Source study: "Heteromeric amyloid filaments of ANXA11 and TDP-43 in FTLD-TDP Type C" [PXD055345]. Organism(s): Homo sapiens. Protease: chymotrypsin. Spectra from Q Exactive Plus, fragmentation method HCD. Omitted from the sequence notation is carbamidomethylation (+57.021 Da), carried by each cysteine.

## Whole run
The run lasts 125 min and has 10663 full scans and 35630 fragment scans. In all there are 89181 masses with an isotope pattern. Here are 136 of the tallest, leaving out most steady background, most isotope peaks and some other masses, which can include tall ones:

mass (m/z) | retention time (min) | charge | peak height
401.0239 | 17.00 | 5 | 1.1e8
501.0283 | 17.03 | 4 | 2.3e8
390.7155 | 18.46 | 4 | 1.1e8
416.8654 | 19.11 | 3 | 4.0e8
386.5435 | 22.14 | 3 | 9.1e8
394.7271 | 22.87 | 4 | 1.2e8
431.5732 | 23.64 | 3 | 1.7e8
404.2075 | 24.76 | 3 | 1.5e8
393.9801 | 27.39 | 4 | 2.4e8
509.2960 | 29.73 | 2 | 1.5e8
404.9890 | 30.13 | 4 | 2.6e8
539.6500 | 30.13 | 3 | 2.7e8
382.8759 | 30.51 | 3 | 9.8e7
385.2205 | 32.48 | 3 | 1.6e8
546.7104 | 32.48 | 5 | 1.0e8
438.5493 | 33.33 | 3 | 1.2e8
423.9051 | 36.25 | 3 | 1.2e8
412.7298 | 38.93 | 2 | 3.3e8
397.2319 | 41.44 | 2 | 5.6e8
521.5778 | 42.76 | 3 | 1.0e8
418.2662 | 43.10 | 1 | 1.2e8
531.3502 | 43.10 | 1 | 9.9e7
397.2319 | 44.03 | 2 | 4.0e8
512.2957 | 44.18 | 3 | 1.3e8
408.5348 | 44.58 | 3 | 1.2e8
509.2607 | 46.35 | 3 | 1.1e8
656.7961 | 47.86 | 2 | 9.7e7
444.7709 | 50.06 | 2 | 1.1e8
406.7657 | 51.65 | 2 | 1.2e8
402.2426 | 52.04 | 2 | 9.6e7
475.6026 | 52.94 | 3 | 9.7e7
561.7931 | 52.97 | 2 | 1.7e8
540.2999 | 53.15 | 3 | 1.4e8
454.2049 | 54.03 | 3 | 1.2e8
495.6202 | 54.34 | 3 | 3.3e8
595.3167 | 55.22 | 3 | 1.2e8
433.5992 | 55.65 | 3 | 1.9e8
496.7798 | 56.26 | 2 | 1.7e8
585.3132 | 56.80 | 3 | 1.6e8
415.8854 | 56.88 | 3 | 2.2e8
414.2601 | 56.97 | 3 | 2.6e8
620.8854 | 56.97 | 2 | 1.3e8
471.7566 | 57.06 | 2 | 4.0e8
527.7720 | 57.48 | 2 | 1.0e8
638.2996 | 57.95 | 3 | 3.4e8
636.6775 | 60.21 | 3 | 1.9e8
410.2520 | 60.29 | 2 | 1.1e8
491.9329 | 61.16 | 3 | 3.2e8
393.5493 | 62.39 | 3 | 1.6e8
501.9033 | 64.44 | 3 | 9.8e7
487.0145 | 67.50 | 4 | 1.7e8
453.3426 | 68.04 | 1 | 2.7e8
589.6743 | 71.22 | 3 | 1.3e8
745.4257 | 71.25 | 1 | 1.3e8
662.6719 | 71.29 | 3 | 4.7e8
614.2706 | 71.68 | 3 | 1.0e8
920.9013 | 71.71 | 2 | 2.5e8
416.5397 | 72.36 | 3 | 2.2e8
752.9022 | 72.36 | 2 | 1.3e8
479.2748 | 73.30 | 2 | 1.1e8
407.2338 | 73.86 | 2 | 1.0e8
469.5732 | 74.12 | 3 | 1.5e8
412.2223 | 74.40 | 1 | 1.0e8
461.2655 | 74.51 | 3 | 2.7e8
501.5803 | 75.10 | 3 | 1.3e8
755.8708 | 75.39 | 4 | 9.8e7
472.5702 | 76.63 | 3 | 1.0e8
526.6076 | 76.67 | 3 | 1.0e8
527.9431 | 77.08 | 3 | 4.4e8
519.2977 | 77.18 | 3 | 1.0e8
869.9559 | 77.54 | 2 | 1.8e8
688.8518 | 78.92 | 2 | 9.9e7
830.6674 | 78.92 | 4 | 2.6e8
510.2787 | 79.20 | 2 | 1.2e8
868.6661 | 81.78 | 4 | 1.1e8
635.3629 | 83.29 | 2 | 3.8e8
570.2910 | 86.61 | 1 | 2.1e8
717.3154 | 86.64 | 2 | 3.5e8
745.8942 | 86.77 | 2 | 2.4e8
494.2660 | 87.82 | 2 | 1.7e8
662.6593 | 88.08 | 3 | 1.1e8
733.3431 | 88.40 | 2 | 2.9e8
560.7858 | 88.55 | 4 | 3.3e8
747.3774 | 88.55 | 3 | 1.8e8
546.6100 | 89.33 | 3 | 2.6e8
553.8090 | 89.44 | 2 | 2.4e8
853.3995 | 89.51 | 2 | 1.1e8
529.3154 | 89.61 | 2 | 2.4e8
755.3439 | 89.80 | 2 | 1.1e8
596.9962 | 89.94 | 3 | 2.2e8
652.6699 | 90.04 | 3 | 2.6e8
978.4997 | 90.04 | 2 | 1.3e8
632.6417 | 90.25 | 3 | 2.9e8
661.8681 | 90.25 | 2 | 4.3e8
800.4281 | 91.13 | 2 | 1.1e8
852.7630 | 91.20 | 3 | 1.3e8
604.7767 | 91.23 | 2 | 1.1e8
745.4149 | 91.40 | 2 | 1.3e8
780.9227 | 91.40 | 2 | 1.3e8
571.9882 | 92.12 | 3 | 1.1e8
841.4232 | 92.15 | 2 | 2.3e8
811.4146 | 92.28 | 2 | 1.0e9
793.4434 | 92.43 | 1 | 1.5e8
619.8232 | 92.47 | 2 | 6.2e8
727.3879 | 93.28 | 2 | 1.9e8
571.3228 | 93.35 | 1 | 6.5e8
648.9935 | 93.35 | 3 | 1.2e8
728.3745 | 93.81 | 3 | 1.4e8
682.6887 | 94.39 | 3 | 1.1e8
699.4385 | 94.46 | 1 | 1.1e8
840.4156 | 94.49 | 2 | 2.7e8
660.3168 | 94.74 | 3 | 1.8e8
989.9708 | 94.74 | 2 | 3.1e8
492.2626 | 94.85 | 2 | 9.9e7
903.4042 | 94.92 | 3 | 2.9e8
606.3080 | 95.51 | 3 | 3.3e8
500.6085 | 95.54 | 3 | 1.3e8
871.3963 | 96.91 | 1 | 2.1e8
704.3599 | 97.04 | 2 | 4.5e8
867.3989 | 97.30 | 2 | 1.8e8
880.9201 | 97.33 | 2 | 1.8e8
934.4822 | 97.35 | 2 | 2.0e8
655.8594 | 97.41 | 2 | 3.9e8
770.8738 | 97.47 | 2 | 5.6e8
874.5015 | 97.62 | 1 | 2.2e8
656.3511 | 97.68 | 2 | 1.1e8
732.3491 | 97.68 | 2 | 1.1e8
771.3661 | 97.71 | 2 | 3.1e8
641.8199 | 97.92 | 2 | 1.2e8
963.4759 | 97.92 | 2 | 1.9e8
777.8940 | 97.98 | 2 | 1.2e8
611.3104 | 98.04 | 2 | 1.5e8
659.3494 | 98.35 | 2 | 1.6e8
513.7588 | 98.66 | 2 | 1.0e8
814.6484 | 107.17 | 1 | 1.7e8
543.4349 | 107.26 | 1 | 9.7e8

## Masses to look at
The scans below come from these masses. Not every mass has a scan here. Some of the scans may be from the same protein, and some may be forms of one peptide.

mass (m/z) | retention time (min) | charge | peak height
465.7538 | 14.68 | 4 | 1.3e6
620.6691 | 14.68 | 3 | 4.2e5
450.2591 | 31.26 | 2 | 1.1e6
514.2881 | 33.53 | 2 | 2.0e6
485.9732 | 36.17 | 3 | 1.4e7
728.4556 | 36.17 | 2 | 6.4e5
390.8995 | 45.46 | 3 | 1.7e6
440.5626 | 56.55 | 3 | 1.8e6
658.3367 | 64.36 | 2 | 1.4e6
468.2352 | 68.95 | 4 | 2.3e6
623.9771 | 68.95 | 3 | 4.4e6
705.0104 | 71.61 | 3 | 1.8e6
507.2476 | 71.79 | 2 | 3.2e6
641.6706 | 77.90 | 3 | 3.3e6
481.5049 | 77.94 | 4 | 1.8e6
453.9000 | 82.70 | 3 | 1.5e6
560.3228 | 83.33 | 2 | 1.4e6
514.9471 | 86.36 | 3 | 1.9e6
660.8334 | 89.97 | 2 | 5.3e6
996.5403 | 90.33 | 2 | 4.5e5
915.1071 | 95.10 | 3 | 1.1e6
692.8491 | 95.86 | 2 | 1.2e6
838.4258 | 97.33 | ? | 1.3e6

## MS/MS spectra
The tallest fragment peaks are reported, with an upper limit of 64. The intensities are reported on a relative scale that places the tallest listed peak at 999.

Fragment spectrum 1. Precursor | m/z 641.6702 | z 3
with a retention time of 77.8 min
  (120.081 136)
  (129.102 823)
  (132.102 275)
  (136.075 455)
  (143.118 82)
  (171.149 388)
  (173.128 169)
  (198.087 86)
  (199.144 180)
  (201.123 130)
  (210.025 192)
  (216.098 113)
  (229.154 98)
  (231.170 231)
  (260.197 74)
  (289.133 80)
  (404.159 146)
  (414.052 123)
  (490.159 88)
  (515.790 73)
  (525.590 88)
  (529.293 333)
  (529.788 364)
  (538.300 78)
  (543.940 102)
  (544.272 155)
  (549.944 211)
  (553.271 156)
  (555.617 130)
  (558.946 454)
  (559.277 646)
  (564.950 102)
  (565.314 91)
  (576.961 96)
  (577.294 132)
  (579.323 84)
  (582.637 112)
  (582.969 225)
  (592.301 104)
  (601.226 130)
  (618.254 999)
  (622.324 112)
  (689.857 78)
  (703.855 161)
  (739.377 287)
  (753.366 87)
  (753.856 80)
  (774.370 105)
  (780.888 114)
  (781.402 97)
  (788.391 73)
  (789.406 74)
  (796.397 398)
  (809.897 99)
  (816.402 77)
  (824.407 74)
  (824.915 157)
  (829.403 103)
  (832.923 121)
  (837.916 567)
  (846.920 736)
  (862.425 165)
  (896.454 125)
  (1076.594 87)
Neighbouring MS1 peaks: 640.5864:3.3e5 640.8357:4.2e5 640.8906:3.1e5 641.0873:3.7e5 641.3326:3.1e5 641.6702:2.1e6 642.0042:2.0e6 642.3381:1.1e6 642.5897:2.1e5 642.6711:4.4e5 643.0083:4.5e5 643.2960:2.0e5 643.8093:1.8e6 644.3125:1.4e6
Best candidate: KCDVDIRKDLYANTVL, probability 0.99
Protein: Actin, cytoplasmic 2 (ACTG1, P63261) (or a close relative)
Ion assignments: b5 618.25, b14^2+ 846.92, b14-H2O^2+ 837.92, immonium Y 136.08, b13^2+ 796.40, b12^2+ 739.38, y1 132.10, y2 231.17, b11^2+ 703.86, b3 404.16, b5-NH3 601.23, b15^2+ 896.45, b10^2+ 622.32, int. CDVD 490.16, b2 289.13

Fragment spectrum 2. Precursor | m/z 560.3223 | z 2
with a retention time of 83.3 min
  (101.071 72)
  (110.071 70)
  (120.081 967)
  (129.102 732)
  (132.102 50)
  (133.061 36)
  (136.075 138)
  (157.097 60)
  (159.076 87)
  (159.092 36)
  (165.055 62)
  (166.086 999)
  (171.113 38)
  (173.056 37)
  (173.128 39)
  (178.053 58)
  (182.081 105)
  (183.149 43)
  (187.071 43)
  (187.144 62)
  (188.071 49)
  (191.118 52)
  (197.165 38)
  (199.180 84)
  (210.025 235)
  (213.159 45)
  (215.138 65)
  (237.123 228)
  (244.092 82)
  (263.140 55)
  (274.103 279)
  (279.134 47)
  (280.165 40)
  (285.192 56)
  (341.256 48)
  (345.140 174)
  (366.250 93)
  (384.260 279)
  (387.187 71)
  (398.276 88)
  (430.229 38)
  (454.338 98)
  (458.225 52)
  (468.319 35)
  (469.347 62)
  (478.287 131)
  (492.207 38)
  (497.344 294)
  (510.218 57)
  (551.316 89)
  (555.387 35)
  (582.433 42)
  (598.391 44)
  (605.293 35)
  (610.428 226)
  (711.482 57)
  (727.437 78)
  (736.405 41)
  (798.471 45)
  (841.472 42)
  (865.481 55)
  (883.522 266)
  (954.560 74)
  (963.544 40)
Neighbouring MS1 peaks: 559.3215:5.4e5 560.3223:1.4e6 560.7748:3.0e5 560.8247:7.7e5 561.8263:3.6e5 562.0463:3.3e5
Best candidate: GVKVIITGDAF, probability 0.99
Protein: Lysocardiolipin acyltransferase 1 (LCLAT1, Q6UWP7)
Ion assignments: y1 166.09, immonium F 120.08, a2 129.10, b5 497.34, int. TGD 274.10, b4 384.26, b9 883.52, y2 237.12, b6 610.43, int. TGDA 345.14, int. KVII 454.34, b4-H2O 366.25, precursor-H2O^2+ 551.32, int. TG 159.08, int. GDA 244.09, b10 954.56, int. ITGD 387.19, int. IT 215.14, a5 469.35, int. IT-CO 187.14, b2 157.10, y5 510.22, b3 285.19, int. KVI 341.26, int. VI 213.16, int. DA 187.07, a6 582.43, y9 963.54, y5-H2O 492.21, int. GD 173.06, y6-H2O 605.29

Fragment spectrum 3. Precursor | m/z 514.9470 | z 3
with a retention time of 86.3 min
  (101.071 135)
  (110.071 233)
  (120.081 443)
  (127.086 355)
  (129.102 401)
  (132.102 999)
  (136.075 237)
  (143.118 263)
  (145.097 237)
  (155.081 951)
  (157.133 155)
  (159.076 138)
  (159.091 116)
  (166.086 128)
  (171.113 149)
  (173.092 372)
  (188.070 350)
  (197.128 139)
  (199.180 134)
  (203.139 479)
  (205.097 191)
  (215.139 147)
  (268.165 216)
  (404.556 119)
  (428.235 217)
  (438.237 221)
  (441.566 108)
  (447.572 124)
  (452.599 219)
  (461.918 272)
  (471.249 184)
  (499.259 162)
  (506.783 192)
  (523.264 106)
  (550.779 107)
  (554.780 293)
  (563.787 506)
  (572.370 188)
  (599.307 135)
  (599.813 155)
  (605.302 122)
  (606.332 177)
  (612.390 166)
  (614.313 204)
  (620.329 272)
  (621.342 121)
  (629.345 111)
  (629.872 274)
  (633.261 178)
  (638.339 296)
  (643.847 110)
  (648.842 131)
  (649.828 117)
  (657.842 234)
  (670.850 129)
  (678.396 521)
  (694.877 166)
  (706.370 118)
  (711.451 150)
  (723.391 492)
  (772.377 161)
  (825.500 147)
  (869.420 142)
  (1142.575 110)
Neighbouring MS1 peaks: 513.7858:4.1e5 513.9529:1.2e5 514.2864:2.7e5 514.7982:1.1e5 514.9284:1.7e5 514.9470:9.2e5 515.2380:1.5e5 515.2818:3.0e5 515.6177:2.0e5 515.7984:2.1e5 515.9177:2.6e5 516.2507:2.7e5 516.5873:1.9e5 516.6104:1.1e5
Best candidate: PGIADRMQKEITAL, probability 0.99
Protein: Actin, cytoplasmic 2 (ACTG1, P63261) (or a close relative)
Ion assignments: y1 132.10, b2 155.08, b10^2+ 563.79, y13^2+ 723.39, y2 203.14, a2 127.09, y11^2+ 638.34, b10-H2O^2+ 554.78, b11^2+ 620.33, b3 268.17, y12^2+ 694.88, b8 869.42, immonium Q 101.07, b12^2+ 670.85, b13^2+ 706.37

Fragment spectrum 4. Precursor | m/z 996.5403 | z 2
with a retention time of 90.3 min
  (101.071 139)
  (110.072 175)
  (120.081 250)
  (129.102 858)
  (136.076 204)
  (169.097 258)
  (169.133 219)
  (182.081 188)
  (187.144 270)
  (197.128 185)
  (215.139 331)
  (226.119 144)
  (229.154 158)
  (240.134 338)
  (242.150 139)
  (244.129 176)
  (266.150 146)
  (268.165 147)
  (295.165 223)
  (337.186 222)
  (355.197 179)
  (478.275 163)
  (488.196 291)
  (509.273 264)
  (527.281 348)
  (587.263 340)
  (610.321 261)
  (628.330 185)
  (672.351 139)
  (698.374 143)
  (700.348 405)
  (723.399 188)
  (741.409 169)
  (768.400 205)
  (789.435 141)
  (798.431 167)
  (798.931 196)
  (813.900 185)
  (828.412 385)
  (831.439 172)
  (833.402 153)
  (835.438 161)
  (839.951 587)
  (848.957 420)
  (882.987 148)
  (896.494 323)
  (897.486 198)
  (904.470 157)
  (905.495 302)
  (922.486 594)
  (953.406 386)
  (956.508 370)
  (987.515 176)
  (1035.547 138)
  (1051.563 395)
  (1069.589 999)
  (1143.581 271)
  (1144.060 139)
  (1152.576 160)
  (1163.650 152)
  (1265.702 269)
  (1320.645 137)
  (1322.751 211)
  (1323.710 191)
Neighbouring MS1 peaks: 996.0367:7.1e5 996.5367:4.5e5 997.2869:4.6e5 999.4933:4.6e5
Best candidate: KDEDVLQKLPVGTTATLY at M+1, probability 0.99
Protein: Very-long-chain enoyl-CoA reductase (TECR, Q9NZ01)
Ion assignments: b9 1069.59, y9 922.49, b16-H2O^2+ 839.95, b16^2+ 848.96, b6 700.35, b9-H2O 1051.56, b7 828.41, b8 956.51, int. PVGTTA 527.28, b5 587.26, int. TL 215.14, b17-H2O^2+ 896.49, b17^2+ 905.50, b4 488.20, int. TL-CO 187.14, b11 1265.70, y2 295.17, int. PV-CO 169.13, b12 1322.75, immonium Y 136.08, b15^2+ isotope 798.93, y1 182.08, int. PV 197.13, int. PVGT 355.20, b2 244.13, precursor-NH3^2+ 987.52, b15^2+ 798.43, y9-H2O 904.47, y11 1163.65, b2-H2O 226.12, b15-H2O^2+ 789.44, a6 672.35, immonium Q 101.07, int. LQ 242.15

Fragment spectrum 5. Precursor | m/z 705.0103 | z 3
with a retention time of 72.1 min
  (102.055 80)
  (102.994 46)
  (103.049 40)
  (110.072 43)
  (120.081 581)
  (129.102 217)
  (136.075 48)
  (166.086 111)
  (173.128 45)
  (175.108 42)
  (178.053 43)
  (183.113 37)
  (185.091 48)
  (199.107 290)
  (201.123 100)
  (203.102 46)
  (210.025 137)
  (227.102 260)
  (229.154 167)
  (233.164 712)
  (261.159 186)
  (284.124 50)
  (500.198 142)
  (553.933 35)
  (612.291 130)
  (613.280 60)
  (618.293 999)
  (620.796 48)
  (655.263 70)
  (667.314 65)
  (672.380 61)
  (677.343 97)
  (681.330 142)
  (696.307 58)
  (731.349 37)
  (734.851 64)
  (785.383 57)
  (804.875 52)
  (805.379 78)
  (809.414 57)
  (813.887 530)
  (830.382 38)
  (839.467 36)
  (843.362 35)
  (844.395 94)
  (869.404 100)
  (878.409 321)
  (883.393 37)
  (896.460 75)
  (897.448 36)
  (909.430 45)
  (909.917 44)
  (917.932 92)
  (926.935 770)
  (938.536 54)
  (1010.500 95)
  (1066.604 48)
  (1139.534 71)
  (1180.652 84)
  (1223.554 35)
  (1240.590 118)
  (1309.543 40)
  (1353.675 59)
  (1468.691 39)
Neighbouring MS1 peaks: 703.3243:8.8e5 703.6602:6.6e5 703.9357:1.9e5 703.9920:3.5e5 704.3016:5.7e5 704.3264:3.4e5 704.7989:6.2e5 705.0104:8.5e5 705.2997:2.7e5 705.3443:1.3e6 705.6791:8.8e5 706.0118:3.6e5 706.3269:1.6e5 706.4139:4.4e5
Best candidate: IFPEGTDLTENSKSRSNAF, probability 0.99
Protein: Lysocardiolipin acyltransferase 1 (LCLAT1, Q6UWP7)
Ion assignments: y17^3+ 618.29, y17^2+ 926.94, a2 233.16, immonium F 120.08, y15^2+ 813.89, y16^2+ 878.41, int. PE-CO 199.11, int. PE 227.10, b2 261.16, int. PEGTD 500.20, y6 681.33, y11-NH3^2+ 612.29, y11 1240.59, y1 166.09, y16-H2O^2+ 869.40, y12^2+ 677.34, y9 1010.50, y17-H2O^2+ 917.93, immonium E 102.06, y15-NH3^2+ 805.38, y8 896.46, y10 1139.53, y18^3+ 667.31, y13^2+ 734.85, int. PEGTDL 613.28, y12 1353.68, y14^2+ 785.38, y15-H2O^2+ 804.88, int. PEG 284.12, y11^2+ 620.80, y13 1468.69, y11-NH3 1223.55

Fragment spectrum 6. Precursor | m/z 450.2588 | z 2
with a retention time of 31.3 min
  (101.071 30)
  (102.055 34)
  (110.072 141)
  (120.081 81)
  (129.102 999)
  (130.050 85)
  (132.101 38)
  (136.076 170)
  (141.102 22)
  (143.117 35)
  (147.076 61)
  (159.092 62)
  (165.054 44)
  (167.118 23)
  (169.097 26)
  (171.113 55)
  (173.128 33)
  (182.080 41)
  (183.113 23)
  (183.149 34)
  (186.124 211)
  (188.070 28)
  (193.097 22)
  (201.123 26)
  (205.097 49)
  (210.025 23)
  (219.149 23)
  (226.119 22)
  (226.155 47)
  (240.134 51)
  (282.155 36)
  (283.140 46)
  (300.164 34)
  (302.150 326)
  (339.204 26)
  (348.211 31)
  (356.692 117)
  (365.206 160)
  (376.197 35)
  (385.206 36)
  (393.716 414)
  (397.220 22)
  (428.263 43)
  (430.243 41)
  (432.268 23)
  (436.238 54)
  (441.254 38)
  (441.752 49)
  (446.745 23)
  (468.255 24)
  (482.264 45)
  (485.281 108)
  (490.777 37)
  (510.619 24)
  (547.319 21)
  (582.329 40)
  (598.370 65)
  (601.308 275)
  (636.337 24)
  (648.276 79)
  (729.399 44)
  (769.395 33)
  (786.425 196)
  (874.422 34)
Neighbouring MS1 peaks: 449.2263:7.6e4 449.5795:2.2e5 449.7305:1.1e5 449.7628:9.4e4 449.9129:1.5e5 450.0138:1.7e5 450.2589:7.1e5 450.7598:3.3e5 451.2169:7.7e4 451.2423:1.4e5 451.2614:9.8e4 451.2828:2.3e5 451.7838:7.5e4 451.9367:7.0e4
Best candidate: IGKGNKPW, probability 0.99
Protein: Small ribosomal subunit protein eS4, X isoform (RPS4X, P62701)
Ion assignments: y7^2+ 393.72, y2 302.15, y5 601.31, y7 786.43, y6^2+ 365.21, y6-NH3^2+ 356.69, b6 598.37, immonium W 159.09, b2 171.11, y1 205.10, y6 729.40, int. KGNK 428.26, y3 430.24, precursor-H2O^2+ 441.25, y7-NH3^2+ 385.21, a2 143.12, int. KGN 300.16, y7-NH3 769.40, b7^2+ 348.21, b4-NH3 339.20, int. GNKP 397.22

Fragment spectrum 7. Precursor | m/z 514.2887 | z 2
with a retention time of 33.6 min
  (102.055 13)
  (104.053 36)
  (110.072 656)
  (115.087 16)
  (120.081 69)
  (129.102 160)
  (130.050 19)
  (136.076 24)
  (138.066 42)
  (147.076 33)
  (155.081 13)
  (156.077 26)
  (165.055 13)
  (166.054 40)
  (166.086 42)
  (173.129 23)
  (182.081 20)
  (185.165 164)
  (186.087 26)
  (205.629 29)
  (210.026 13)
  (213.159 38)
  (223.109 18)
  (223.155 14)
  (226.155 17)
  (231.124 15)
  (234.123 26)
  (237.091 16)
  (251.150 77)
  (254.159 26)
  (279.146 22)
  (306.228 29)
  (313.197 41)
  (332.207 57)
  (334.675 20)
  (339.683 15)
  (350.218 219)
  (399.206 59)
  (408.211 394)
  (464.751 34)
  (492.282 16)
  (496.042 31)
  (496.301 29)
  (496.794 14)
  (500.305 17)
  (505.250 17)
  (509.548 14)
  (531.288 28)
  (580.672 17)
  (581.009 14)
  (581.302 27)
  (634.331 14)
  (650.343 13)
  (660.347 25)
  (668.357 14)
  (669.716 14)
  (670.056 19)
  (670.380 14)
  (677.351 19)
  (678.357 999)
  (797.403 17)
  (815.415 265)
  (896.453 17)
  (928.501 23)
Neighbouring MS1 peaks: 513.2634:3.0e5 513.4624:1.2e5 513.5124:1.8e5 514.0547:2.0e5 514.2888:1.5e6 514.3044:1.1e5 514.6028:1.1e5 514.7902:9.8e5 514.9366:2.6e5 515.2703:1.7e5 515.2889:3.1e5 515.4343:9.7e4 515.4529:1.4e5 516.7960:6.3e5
Best candidate: VLHPRTTGF, probability 0.99
Protein: Lysocardiolipin acyltransferase 1 (LCLAT1, Q6UWP7)
Ion assignments: y6 678.36, immonium H 110.07, y7^2+ 408.21, y7 815.42, b3 350.22, a2 185.17, int. LH 251.15, immonium F 120.08, y7-H2O^2+ 399.21, b3-H2O 332.21, y1 166.09, b2 213.16, y8^2+ 464.75, y5 581.30, int. PR 254.16, y6-H2O 660.35, y8 928.50, y2 223.11, y7-H2O 797.40, y6^2+ 339.68, int. LH-CO 223.16

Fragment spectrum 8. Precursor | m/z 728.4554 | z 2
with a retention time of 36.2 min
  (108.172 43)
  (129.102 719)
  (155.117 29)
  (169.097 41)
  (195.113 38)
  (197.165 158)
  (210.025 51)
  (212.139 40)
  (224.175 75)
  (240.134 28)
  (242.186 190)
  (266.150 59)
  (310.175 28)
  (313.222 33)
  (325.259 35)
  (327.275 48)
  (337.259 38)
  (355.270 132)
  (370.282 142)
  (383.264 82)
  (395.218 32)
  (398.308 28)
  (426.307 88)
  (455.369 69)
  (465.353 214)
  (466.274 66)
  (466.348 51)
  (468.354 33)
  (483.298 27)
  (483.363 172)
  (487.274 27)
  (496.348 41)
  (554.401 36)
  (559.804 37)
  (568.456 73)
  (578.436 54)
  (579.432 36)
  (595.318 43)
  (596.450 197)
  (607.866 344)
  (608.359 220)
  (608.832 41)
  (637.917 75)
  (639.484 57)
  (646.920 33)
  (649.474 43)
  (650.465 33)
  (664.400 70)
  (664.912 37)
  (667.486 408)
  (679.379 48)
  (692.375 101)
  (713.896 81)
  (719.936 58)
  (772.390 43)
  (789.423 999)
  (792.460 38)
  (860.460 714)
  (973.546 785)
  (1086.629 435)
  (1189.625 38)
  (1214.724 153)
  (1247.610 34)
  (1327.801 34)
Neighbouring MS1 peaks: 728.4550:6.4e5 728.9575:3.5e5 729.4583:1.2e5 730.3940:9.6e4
Best candidate: KIKIIAPPERKY, probability 0.99
Protein: Actin, cytoplasmic 2 (ACTG1, P63261) (or a close relative)
Ion assignments: y6 789.42, y8 973.55, y7 860.46, y9 1086.63, b6 667.49, y10^2+ 607.87, b4-H2O 465.35, b5 596.45, b2 242.19, b4 483.36, y10 1214.72, b3 370.28, int. IKI 355.27, y5 692.38, int. KIIA 426.31, b11^2+ 637.92, b2-H2O 224.18, a5 568.46, y11^2+ 664.40, a4 455.37, y3 466.27, int. APP 266.15, precursor-NH3^2+ 719.94, b5-H2O 578.44, y4 595.32, b6-H2O 649.47, y6-NH3 772.39, int. AP 169.10, int. PP 195.11, y11 1327.80, int. IKII 468.35, b6-NH3 650.47, y6^2+ 395.22, y2 310.18, y8^2+ 487.27

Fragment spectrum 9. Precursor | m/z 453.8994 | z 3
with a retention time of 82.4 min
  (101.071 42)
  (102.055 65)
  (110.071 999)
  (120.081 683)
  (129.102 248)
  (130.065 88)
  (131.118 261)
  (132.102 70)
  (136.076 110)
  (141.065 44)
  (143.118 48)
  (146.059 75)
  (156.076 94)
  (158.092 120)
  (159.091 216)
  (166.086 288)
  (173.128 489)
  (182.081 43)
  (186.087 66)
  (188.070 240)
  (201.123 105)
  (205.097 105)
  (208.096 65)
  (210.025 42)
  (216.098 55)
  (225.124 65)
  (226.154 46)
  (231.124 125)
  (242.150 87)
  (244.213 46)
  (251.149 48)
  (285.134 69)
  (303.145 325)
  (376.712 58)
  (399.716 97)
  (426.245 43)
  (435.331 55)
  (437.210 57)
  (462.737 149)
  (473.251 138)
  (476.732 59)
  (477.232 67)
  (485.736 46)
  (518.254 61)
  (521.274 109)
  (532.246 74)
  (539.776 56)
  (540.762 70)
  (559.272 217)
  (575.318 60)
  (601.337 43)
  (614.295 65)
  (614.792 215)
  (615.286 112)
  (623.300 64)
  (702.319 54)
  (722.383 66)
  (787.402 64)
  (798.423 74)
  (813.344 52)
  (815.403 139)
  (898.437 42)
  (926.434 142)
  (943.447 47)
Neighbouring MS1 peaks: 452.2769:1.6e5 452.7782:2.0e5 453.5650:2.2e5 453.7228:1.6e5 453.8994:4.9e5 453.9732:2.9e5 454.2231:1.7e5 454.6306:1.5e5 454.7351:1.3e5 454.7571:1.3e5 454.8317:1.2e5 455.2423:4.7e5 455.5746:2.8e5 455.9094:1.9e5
Best candidate: LQGDFPREIHF at M+1, probability 0.99
Protein: Lysocardiolipin acyltransferase 1 (LCLAT1, Q6UWP7)
Ion assignments: immonium H 110.07, immonium F 120.08, y2 303.15, y1 166.09, y9^2+ 559.27, y10-NH3^2+ 614.79, b8-NH3 926.43, y7^2+ 473.25, int. QG-CO 158.09, y6^2+ 399.72, b2 242.15, y6 798.42, y2-H2O 285.13, int. QG 186.09, immonium E 102.06, b2-NH3 225.12, y10-H2O^2+ 614.30, y10^2+ 623.30, int. IH 251.15, b8 943.45, immonium Q 101.07

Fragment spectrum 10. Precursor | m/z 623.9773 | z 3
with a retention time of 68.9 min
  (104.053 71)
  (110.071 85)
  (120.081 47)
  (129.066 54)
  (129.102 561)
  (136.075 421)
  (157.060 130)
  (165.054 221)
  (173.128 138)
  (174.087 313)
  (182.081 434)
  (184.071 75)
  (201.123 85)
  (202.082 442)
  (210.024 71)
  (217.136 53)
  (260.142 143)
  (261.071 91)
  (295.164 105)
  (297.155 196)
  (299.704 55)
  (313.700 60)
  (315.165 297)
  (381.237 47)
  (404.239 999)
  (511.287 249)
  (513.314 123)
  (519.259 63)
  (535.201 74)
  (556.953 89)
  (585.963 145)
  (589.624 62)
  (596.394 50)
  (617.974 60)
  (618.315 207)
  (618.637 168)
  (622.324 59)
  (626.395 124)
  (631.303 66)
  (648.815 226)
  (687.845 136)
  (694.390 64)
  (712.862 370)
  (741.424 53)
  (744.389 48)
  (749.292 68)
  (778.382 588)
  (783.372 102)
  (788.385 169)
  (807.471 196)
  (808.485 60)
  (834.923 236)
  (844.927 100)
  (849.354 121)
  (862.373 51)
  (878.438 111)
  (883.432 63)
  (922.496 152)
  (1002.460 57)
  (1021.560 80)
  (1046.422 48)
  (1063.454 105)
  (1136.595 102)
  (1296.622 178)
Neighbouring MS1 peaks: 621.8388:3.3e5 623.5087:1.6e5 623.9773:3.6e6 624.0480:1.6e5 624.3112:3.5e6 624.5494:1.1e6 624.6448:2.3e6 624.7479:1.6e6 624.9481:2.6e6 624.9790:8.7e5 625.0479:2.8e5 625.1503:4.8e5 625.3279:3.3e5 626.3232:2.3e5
Best candidate: NSIMKCDVDIRKDLY, probability 0.99
Protein: Actin, cytoplasmic 2 (ACTG1, P63261) (or a close relative)
Ion assignments: y6^2+ 404.24, y12^2+ 778.38, b2 202.08, y1 182.08, immonium Y 136.08, y11^2+ 712.86, a2 174.09, b3 315.17, y8^2+ 511.29, y13^2+ 834.92, y10^2+ 648.82, y6 807.47, b3-H2O 297.16, y10 1296.62, b13^2+ 788.39, y7 922.50, y14^3+ 585.96, int. MK 260.14, int. SI-CO 173.13, int. DIRK 513.31, b7 849.35, y14^2+ 878.44, b9 1063.45, y2 295.16, y9 1136.60, b14^2+ 844.93, y13^3+ 556.95, int. SI 201.12, y8 1021.56, b2-H2O 184.07, int. MKCD 535.20, immonium M 104.05, y5 694.39, y12^3+ 519.26, precursor-H2O^3+ 617.97, b9-NH3 1046.42

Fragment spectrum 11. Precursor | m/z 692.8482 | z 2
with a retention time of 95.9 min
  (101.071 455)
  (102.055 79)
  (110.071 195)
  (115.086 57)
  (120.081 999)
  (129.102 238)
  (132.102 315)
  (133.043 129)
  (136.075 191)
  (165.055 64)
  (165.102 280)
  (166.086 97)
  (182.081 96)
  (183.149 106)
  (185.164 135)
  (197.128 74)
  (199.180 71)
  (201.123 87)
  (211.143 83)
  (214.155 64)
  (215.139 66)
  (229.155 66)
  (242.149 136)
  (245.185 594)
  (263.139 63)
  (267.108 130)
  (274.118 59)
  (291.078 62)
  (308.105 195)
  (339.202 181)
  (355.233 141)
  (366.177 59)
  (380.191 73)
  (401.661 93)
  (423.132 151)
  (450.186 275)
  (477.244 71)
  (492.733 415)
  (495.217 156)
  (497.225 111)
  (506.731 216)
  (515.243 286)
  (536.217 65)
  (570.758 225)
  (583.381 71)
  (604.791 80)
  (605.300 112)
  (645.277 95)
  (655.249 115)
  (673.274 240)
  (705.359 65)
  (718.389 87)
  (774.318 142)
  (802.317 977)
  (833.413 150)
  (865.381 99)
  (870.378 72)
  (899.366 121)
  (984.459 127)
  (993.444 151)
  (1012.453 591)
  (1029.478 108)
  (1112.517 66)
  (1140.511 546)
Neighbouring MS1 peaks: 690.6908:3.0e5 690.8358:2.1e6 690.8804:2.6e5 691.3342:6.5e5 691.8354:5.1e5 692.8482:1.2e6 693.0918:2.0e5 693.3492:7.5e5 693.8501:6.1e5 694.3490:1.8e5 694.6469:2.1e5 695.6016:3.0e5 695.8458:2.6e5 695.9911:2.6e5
Best candidate: FCDIHEPLQLL, probability 0.99
Protein: Lysocardiolipin acyltransferase 1 (LCLAT1, Q6UWP7)
Ion assignments: immonium F 120.08, b6 802.32, y2 245.19, b8 1012.45, b9 1140.51, immonium Q 101.07, y1 132.10, b7^2+ 450.19, b5 673.27, b9^2+ 570.76, b8^2+ 506.73, b2 308.11, immonium H 110.07, int. PLQ 339.20, int. DIHE 495.22, b3 423.13, a6 774.32, y3-H2O 355.23, int. LQ 242.15, int. HE 267.11, immonium C(cam) 133.04, a8 984.46, b7 899.37, int. PL-CO 183.15, a5 645.28, b6^2+ 401.66, int. PL 211.14, immonium E 102.06, int. IHE 380.19, int. IHEP 477.24, y5 583.38, a9 1112.52, b4 536.22, int. LQ-CO 214.16, int. DIH 366.18

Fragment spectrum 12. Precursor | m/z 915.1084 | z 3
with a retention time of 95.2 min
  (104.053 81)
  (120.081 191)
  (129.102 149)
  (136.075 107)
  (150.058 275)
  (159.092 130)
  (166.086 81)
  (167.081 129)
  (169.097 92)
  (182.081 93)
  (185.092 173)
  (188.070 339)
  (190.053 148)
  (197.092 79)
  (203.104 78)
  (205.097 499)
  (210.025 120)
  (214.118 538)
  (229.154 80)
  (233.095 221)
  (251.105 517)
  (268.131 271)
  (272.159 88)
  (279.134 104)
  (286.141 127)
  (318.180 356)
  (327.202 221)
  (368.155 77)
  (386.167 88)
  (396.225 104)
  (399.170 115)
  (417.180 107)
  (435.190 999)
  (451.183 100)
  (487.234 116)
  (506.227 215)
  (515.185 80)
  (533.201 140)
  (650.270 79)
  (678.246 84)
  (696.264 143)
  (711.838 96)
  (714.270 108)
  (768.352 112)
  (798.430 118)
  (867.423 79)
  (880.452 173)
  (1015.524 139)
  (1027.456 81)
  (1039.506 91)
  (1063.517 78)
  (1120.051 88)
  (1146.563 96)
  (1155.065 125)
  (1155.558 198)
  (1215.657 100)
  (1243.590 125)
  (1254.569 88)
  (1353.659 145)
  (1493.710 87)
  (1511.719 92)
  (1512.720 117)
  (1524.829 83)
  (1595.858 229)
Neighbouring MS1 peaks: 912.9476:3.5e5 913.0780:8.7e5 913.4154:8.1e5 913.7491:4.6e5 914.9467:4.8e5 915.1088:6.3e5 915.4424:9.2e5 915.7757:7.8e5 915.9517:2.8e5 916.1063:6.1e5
Best candidate: SGGTTM[Oxidation]YPGIADRMQKEITALAPSTM, probability 0.60
Protein: Actin, cytoplasmic 2 (ACTG1, P63261) (or a close relative), if the peptide is right
Ion assignments: y4 435.19, y2 251.11, y1 150.06, int. PST-H2O 268.13, y2-H2O 233.10, y5 506.23, b22^2+ isotope 1155.56, b7-H2O 696.26, b6-H2O 533.20, y19^2+ 1015.52, int. PST 286.14, b22^2+ 1155.07, b7 714.27, y4-H2O 417.18, immonium Y 136.08, b5-H2O 386.17, immonium M 104.05

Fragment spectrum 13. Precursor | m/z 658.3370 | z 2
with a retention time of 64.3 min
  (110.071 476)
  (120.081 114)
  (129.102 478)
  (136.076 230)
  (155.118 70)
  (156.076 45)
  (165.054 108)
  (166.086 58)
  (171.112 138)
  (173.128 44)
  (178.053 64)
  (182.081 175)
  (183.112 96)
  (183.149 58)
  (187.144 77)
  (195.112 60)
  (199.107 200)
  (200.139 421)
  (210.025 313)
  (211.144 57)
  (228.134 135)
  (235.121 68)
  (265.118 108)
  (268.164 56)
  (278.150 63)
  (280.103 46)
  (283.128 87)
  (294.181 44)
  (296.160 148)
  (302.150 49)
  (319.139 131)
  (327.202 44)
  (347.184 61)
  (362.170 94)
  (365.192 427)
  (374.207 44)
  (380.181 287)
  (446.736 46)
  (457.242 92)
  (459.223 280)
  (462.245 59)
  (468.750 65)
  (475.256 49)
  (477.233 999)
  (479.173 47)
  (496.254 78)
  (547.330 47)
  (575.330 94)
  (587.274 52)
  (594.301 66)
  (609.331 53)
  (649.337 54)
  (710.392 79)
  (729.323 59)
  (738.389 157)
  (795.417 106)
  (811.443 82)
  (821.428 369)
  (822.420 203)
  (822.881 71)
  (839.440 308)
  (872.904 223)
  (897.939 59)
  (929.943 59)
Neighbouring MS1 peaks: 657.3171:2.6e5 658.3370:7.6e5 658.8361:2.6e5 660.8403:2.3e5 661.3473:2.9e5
Best candidate: INHPLYTPPTY, probability 0.99
Protein: Very-long-chain enoyl-CoA reductase (TECR, Q9NZ01)
Ion assignments: y4 477.23, immonium H 110.07, b3 365.19, a2 200.14, b7-H2O 821.43, b7 839.44, y3 380.18, y4-H2O 459.22, immonium Y 136.08, b7-NH3 822.42, int. TP 199.11, y1 182.08, b6 738.39, int. TPP 296.16, int. TP-CO 171.11, b2 228.13, y2-H2O 265.12, b5 575.33, y3-H2O 362.17, y2 283.13, a7 811.44, a6 710.39, int. HP 235.12, b8^2+ 468.75, int. TPP-H2O 278.15, b3-H2O 347.18, int. PP 195.11, b4 462.25, int. PL-CO 183.15, int. PL 211.14, precursor-H2O^2+ 649.34, int. PLYT 475.26, a5 547.33, int. PLY 374.21

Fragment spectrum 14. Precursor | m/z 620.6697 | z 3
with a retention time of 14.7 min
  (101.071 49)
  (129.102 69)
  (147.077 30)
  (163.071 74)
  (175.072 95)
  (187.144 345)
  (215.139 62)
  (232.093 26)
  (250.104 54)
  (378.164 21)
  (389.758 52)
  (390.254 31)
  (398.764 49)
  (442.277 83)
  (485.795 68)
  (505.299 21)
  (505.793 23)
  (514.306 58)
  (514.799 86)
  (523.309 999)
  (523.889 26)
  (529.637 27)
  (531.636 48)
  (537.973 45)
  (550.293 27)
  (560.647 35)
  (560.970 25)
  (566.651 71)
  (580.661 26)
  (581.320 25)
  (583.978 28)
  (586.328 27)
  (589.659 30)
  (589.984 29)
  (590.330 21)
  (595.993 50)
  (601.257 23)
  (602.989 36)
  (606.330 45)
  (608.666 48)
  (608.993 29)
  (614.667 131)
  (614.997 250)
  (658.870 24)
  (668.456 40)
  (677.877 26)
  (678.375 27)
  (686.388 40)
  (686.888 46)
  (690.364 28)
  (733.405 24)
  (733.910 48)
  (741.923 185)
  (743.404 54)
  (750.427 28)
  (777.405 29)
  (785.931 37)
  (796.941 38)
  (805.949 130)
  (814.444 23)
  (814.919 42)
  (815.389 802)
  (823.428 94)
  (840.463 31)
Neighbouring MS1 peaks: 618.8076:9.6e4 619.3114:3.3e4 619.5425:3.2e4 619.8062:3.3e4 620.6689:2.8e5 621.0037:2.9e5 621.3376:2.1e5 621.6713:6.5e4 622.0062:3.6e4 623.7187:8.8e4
Best candidate: TIAEERDKRLAAKQSSG, probability 0.99
Protein: Small ribosomal subunit protein eS4, X isoform (RPS4X, P62701) (or a close relative)
Ion assignments: y10^2+ 523.31, b7 815.39, a2 187.14, precursor-NH3^3+ 615.00, b13^2+ 741.92, precursor-H2O^3+ 614.67, b14^2+ 805.95, int. SS 175.07, y15^2+ 823.43, y10-NH3^2+ 514.80, y2 163.07, b2 215.14, y10-H2O^2+ 514.31, y8-H2O 743.40, y3 250.10, immonium Q 101.07, y15-NH3^2+ 814.92, b14-H2O^2+ 796.94, b15-H2O^2+ 840.46, int. SS-CO 147.08, b9^2+ 550.29, b12^2+ isotope 678.38, b12^2+ 677.88, y3-H2O 232.09, y12^2+ 658.87, b13-NH3^2+ 733.41, y4 378.16

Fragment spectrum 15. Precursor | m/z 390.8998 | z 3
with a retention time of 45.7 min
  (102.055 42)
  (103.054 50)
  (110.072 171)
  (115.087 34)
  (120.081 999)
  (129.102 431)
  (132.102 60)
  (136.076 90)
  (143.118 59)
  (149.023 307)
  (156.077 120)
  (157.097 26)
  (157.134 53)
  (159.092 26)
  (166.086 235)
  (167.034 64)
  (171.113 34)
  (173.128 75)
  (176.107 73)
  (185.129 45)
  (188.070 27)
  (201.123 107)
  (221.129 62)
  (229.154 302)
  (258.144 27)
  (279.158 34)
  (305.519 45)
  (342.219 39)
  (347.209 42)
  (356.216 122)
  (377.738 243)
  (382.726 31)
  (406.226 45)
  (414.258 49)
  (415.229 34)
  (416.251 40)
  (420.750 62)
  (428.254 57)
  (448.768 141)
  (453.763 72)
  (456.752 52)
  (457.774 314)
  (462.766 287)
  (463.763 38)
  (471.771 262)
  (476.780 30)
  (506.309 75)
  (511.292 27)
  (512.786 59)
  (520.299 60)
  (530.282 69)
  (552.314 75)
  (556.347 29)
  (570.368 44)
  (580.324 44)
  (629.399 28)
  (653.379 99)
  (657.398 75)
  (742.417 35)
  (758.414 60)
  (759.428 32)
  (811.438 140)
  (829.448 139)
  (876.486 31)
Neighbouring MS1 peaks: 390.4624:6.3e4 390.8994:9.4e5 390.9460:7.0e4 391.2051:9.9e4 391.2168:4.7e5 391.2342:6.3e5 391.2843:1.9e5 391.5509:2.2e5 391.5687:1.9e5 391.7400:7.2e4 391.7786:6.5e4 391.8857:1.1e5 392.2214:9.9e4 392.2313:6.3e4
Best candidate: TTKLNVERPL, probability 0.30 or LAKAKGSQAPSL, probability 0.05
The evidence is split between these peptides.
Protein: Zinc finger protein 841 (ZNF841, Q6ZN19), if the peptide is right
Ion assignments for the first candidate: y2 229.15, b8-H2O^2+ 462.77, b8^2+ 471.77, b6 657.40, y7^2+ 420.75, y1 132.10, b9^2+ 520.30, immonium E 102.06, a6 629.40, b9-H2O^2+ 511.29, b3-H2O^2+ 157.10

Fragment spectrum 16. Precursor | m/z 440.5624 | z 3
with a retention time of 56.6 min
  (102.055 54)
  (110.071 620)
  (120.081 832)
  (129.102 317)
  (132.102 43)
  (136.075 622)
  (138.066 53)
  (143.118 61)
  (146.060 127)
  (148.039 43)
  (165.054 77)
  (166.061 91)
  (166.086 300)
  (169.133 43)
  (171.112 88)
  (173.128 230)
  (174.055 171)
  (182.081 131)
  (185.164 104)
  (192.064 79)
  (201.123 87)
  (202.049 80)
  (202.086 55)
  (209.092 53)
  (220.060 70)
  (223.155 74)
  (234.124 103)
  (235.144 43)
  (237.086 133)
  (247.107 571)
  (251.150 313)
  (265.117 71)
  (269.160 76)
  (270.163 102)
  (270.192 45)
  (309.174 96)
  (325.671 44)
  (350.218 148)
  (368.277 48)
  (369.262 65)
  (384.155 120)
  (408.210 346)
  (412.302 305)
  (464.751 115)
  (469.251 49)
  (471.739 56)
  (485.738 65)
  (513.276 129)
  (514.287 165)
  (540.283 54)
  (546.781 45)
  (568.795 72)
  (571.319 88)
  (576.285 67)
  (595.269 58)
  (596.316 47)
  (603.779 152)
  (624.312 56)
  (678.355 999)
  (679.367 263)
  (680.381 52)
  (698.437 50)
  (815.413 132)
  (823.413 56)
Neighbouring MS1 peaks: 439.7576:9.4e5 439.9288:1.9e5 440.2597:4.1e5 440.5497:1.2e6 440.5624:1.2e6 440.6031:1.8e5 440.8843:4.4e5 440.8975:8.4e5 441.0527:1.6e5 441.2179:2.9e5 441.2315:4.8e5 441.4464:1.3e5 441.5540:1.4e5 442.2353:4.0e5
Relative to scan 7, the neutral mass is about 292.10 Da heavier. Recurring here: scan 7's y1, y6, y7, y7^2+ and y8^2+.
Best candidate: EYVLHPRTTGF, probability 0.95
Protein: Lysocardiolipin acyltransferase 1 (LCLAT1, Q6UWP7)
Ion assignments: y6 678.36, immonium F 120.08, immonium Y 136.08, immonium H 110.07, y7^2+ 408.21, int. LH 251.15, y1 166.09, y9^2+ 514.29, int. VLH 350.22, y7 815.41, int. PRTTG 513.28, y8^2+ 464.75, int. LH-CO 223.16, b10-H2O^2+ 568.80, a2 265.12, b5-H2O 624.31, b9-H2O^2+ 540.28, a1 102.06

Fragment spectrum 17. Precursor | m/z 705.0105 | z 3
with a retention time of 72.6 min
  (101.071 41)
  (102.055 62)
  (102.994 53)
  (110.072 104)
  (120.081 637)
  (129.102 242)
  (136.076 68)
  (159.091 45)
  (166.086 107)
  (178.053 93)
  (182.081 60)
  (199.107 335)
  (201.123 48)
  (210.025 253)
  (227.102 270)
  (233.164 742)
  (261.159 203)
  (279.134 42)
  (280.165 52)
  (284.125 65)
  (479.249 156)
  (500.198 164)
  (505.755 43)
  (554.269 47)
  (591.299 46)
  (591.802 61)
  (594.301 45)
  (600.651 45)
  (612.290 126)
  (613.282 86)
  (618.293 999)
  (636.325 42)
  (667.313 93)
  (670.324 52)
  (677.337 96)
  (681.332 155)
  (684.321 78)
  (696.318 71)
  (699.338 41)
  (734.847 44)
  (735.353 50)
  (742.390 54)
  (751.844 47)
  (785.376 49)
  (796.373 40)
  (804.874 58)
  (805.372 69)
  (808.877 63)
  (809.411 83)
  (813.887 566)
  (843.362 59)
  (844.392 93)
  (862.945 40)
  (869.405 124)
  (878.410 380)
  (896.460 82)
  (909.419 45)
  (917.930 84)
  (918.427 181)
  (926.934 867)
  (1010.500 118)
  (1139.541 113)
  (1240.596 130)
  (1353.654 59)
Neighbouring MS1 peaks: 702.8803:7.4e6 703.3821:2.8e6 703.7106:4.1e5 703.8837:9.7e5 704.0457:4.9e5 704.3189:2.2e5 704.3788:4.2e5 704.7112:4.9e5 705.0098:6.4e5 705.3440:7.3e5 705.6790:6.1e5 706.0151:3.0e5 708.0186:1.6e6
The same precursor as scan 5. Recurring here: that scan's y12^2+, y13^2+, y14^2+, y15^2+, y16^2+, y17^2+, y17^3+ and y18^3+.
Best candidate: IFPEGTDLTENSKSRSNAF, probability 0.99
Protein: Lysocardiolipin acyltransferase 1 (LCLAT1, Q6UWP7)
Ion assignments: y17^3+ 618.29, y17^2+ 926.93, a2 233.16, immonium F 120.08, y15^2+ 813.89, y16^2+ 878.41, int. PE-CO 199.11, int. PE 227.10, b2 261.16, y17-NH3^2+ 918.43, int. PEGTD 500.20, y6 681.33, y11 1240.60, y11-NH3^2+ 612.29, y16-H2O^2+ 869.41, y9 1010.50, y10 1139.54, y1 166.09, y12^2+ 677.34, y18^3+ 667.31, int. PEGTDL 613.28, y17-H2O^2+ 917.93, y7 809.41, y8 896.46, y15-NH3^2+ 805.37, int. PEG 284.13, immonium E 102.06, y12 1353.65, y15-H2O^2+ 804.87, y13^2+ isotope 735.35, y14^2+ 785.38, b14-NH3^2+ 751.84, y5 594.30, y13^2+ 734.85, y9^2+ 505.76, precursor-NH3^3+ 699.34

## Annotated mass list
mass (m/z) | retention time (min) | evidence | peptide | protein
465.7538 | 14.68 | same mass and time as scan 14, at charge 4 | TIAEERDKRLAAKQSSG | RPS4X (or a close relative)
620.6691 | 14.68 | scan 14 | TIAEERDKRLAAKQSSG | RPS4X (or a close relative)
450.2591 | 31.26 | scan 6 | IGKGNKPW | RPS4X
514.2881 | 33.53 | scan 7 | VLHPRTTGF | LCLAT1
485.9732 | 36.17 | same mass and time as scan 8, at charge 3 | KIKIIAPPERKY | ACTG1 (or a close relative)
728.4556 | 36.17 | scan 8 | KIKIIAPPERKY | ACTG1 (or a close relative)
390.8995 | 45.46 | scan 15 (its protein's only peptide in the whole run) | TTKLNVERPL (only a guess) | ZNF841, if the peptide is right (rests on one peptide)
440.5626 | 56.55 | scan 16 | EYVLHPRTTGF | LCLAT1
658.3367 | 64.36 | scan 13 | INHPLYTPPTY | TECR
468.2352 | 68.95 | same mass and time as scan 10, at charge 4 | NSIMKCDVDIRKDLY | ACTG1 (or a close relative)
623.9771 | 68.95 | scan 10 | NSIMKCDVDIRKDLY | ACTG1 (or a close relative)
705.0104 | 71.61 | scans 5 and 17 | IFPEGTDLTENSKSRSNAF | LCLAT1
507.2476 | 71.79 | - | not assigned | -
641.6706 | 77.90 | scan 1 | KCDVDIRKDLYANTVL | ACTG1 (or a close relative)
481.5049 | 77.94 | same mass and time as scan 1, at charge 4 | KCDVDIRKDLYANTVL | ACTG1 (or a close relative)
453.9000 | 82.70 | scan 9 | LQGDFPREIHF at M+1 | LCLAT1
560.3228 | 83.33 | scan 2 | GVKVIITGDAF | LCLAT1
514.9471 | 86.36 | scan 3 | PGIADRMQKEITAL | ACTG1 (or a close relative)
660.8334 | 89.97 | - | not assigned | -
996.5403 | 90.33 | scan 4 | KDEDVLQKLPVGTTATLY at M+1 | TECR
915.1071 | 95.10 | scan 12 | SGGTTM[Oxidation]YPGIADRMQKEITALAPSTM (uncertain) | ACTG1 (or a close relative), if the peptide is right
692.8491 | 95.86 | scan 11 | FCDIHEPLQLL | LCLAT1
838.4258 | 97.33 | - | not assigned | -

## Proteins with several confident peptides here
- Scans 1, 3, 8 and 10: 4 peptides of Actin, cytoplasmic 2 (ACTG1, P63261). These scans cover residues 280-299, 307-320 and 326-337 of its 375 residues. Each could also come from a close relative. Scan 12 may belong here too.
- Scans 2, 5, 7, 9, 11, 16 and 17: 6 peptides of Lysocardiolipin acyltransferase 1 (LCLAT1, Q6UWP7). These scans cover residues 101-111, 189-218, 228-238 and 273-283 of its 414 residues.
- Scans 4 and 13: 2 peptides of Very-long-chain enoyl-CoA reductase (TECR, Q9NZ01). These scans cover residues 60-77 and 179-189 of its 308 residues.
- Scans 6 and 14: 2 peptides of Small ribosomal subunit protein eS4, X isoform (RPS4X, P62701). These scans cover residues 228-235 and 247-263 of its 263 residues. 1 of the peptides could also come from a close relative.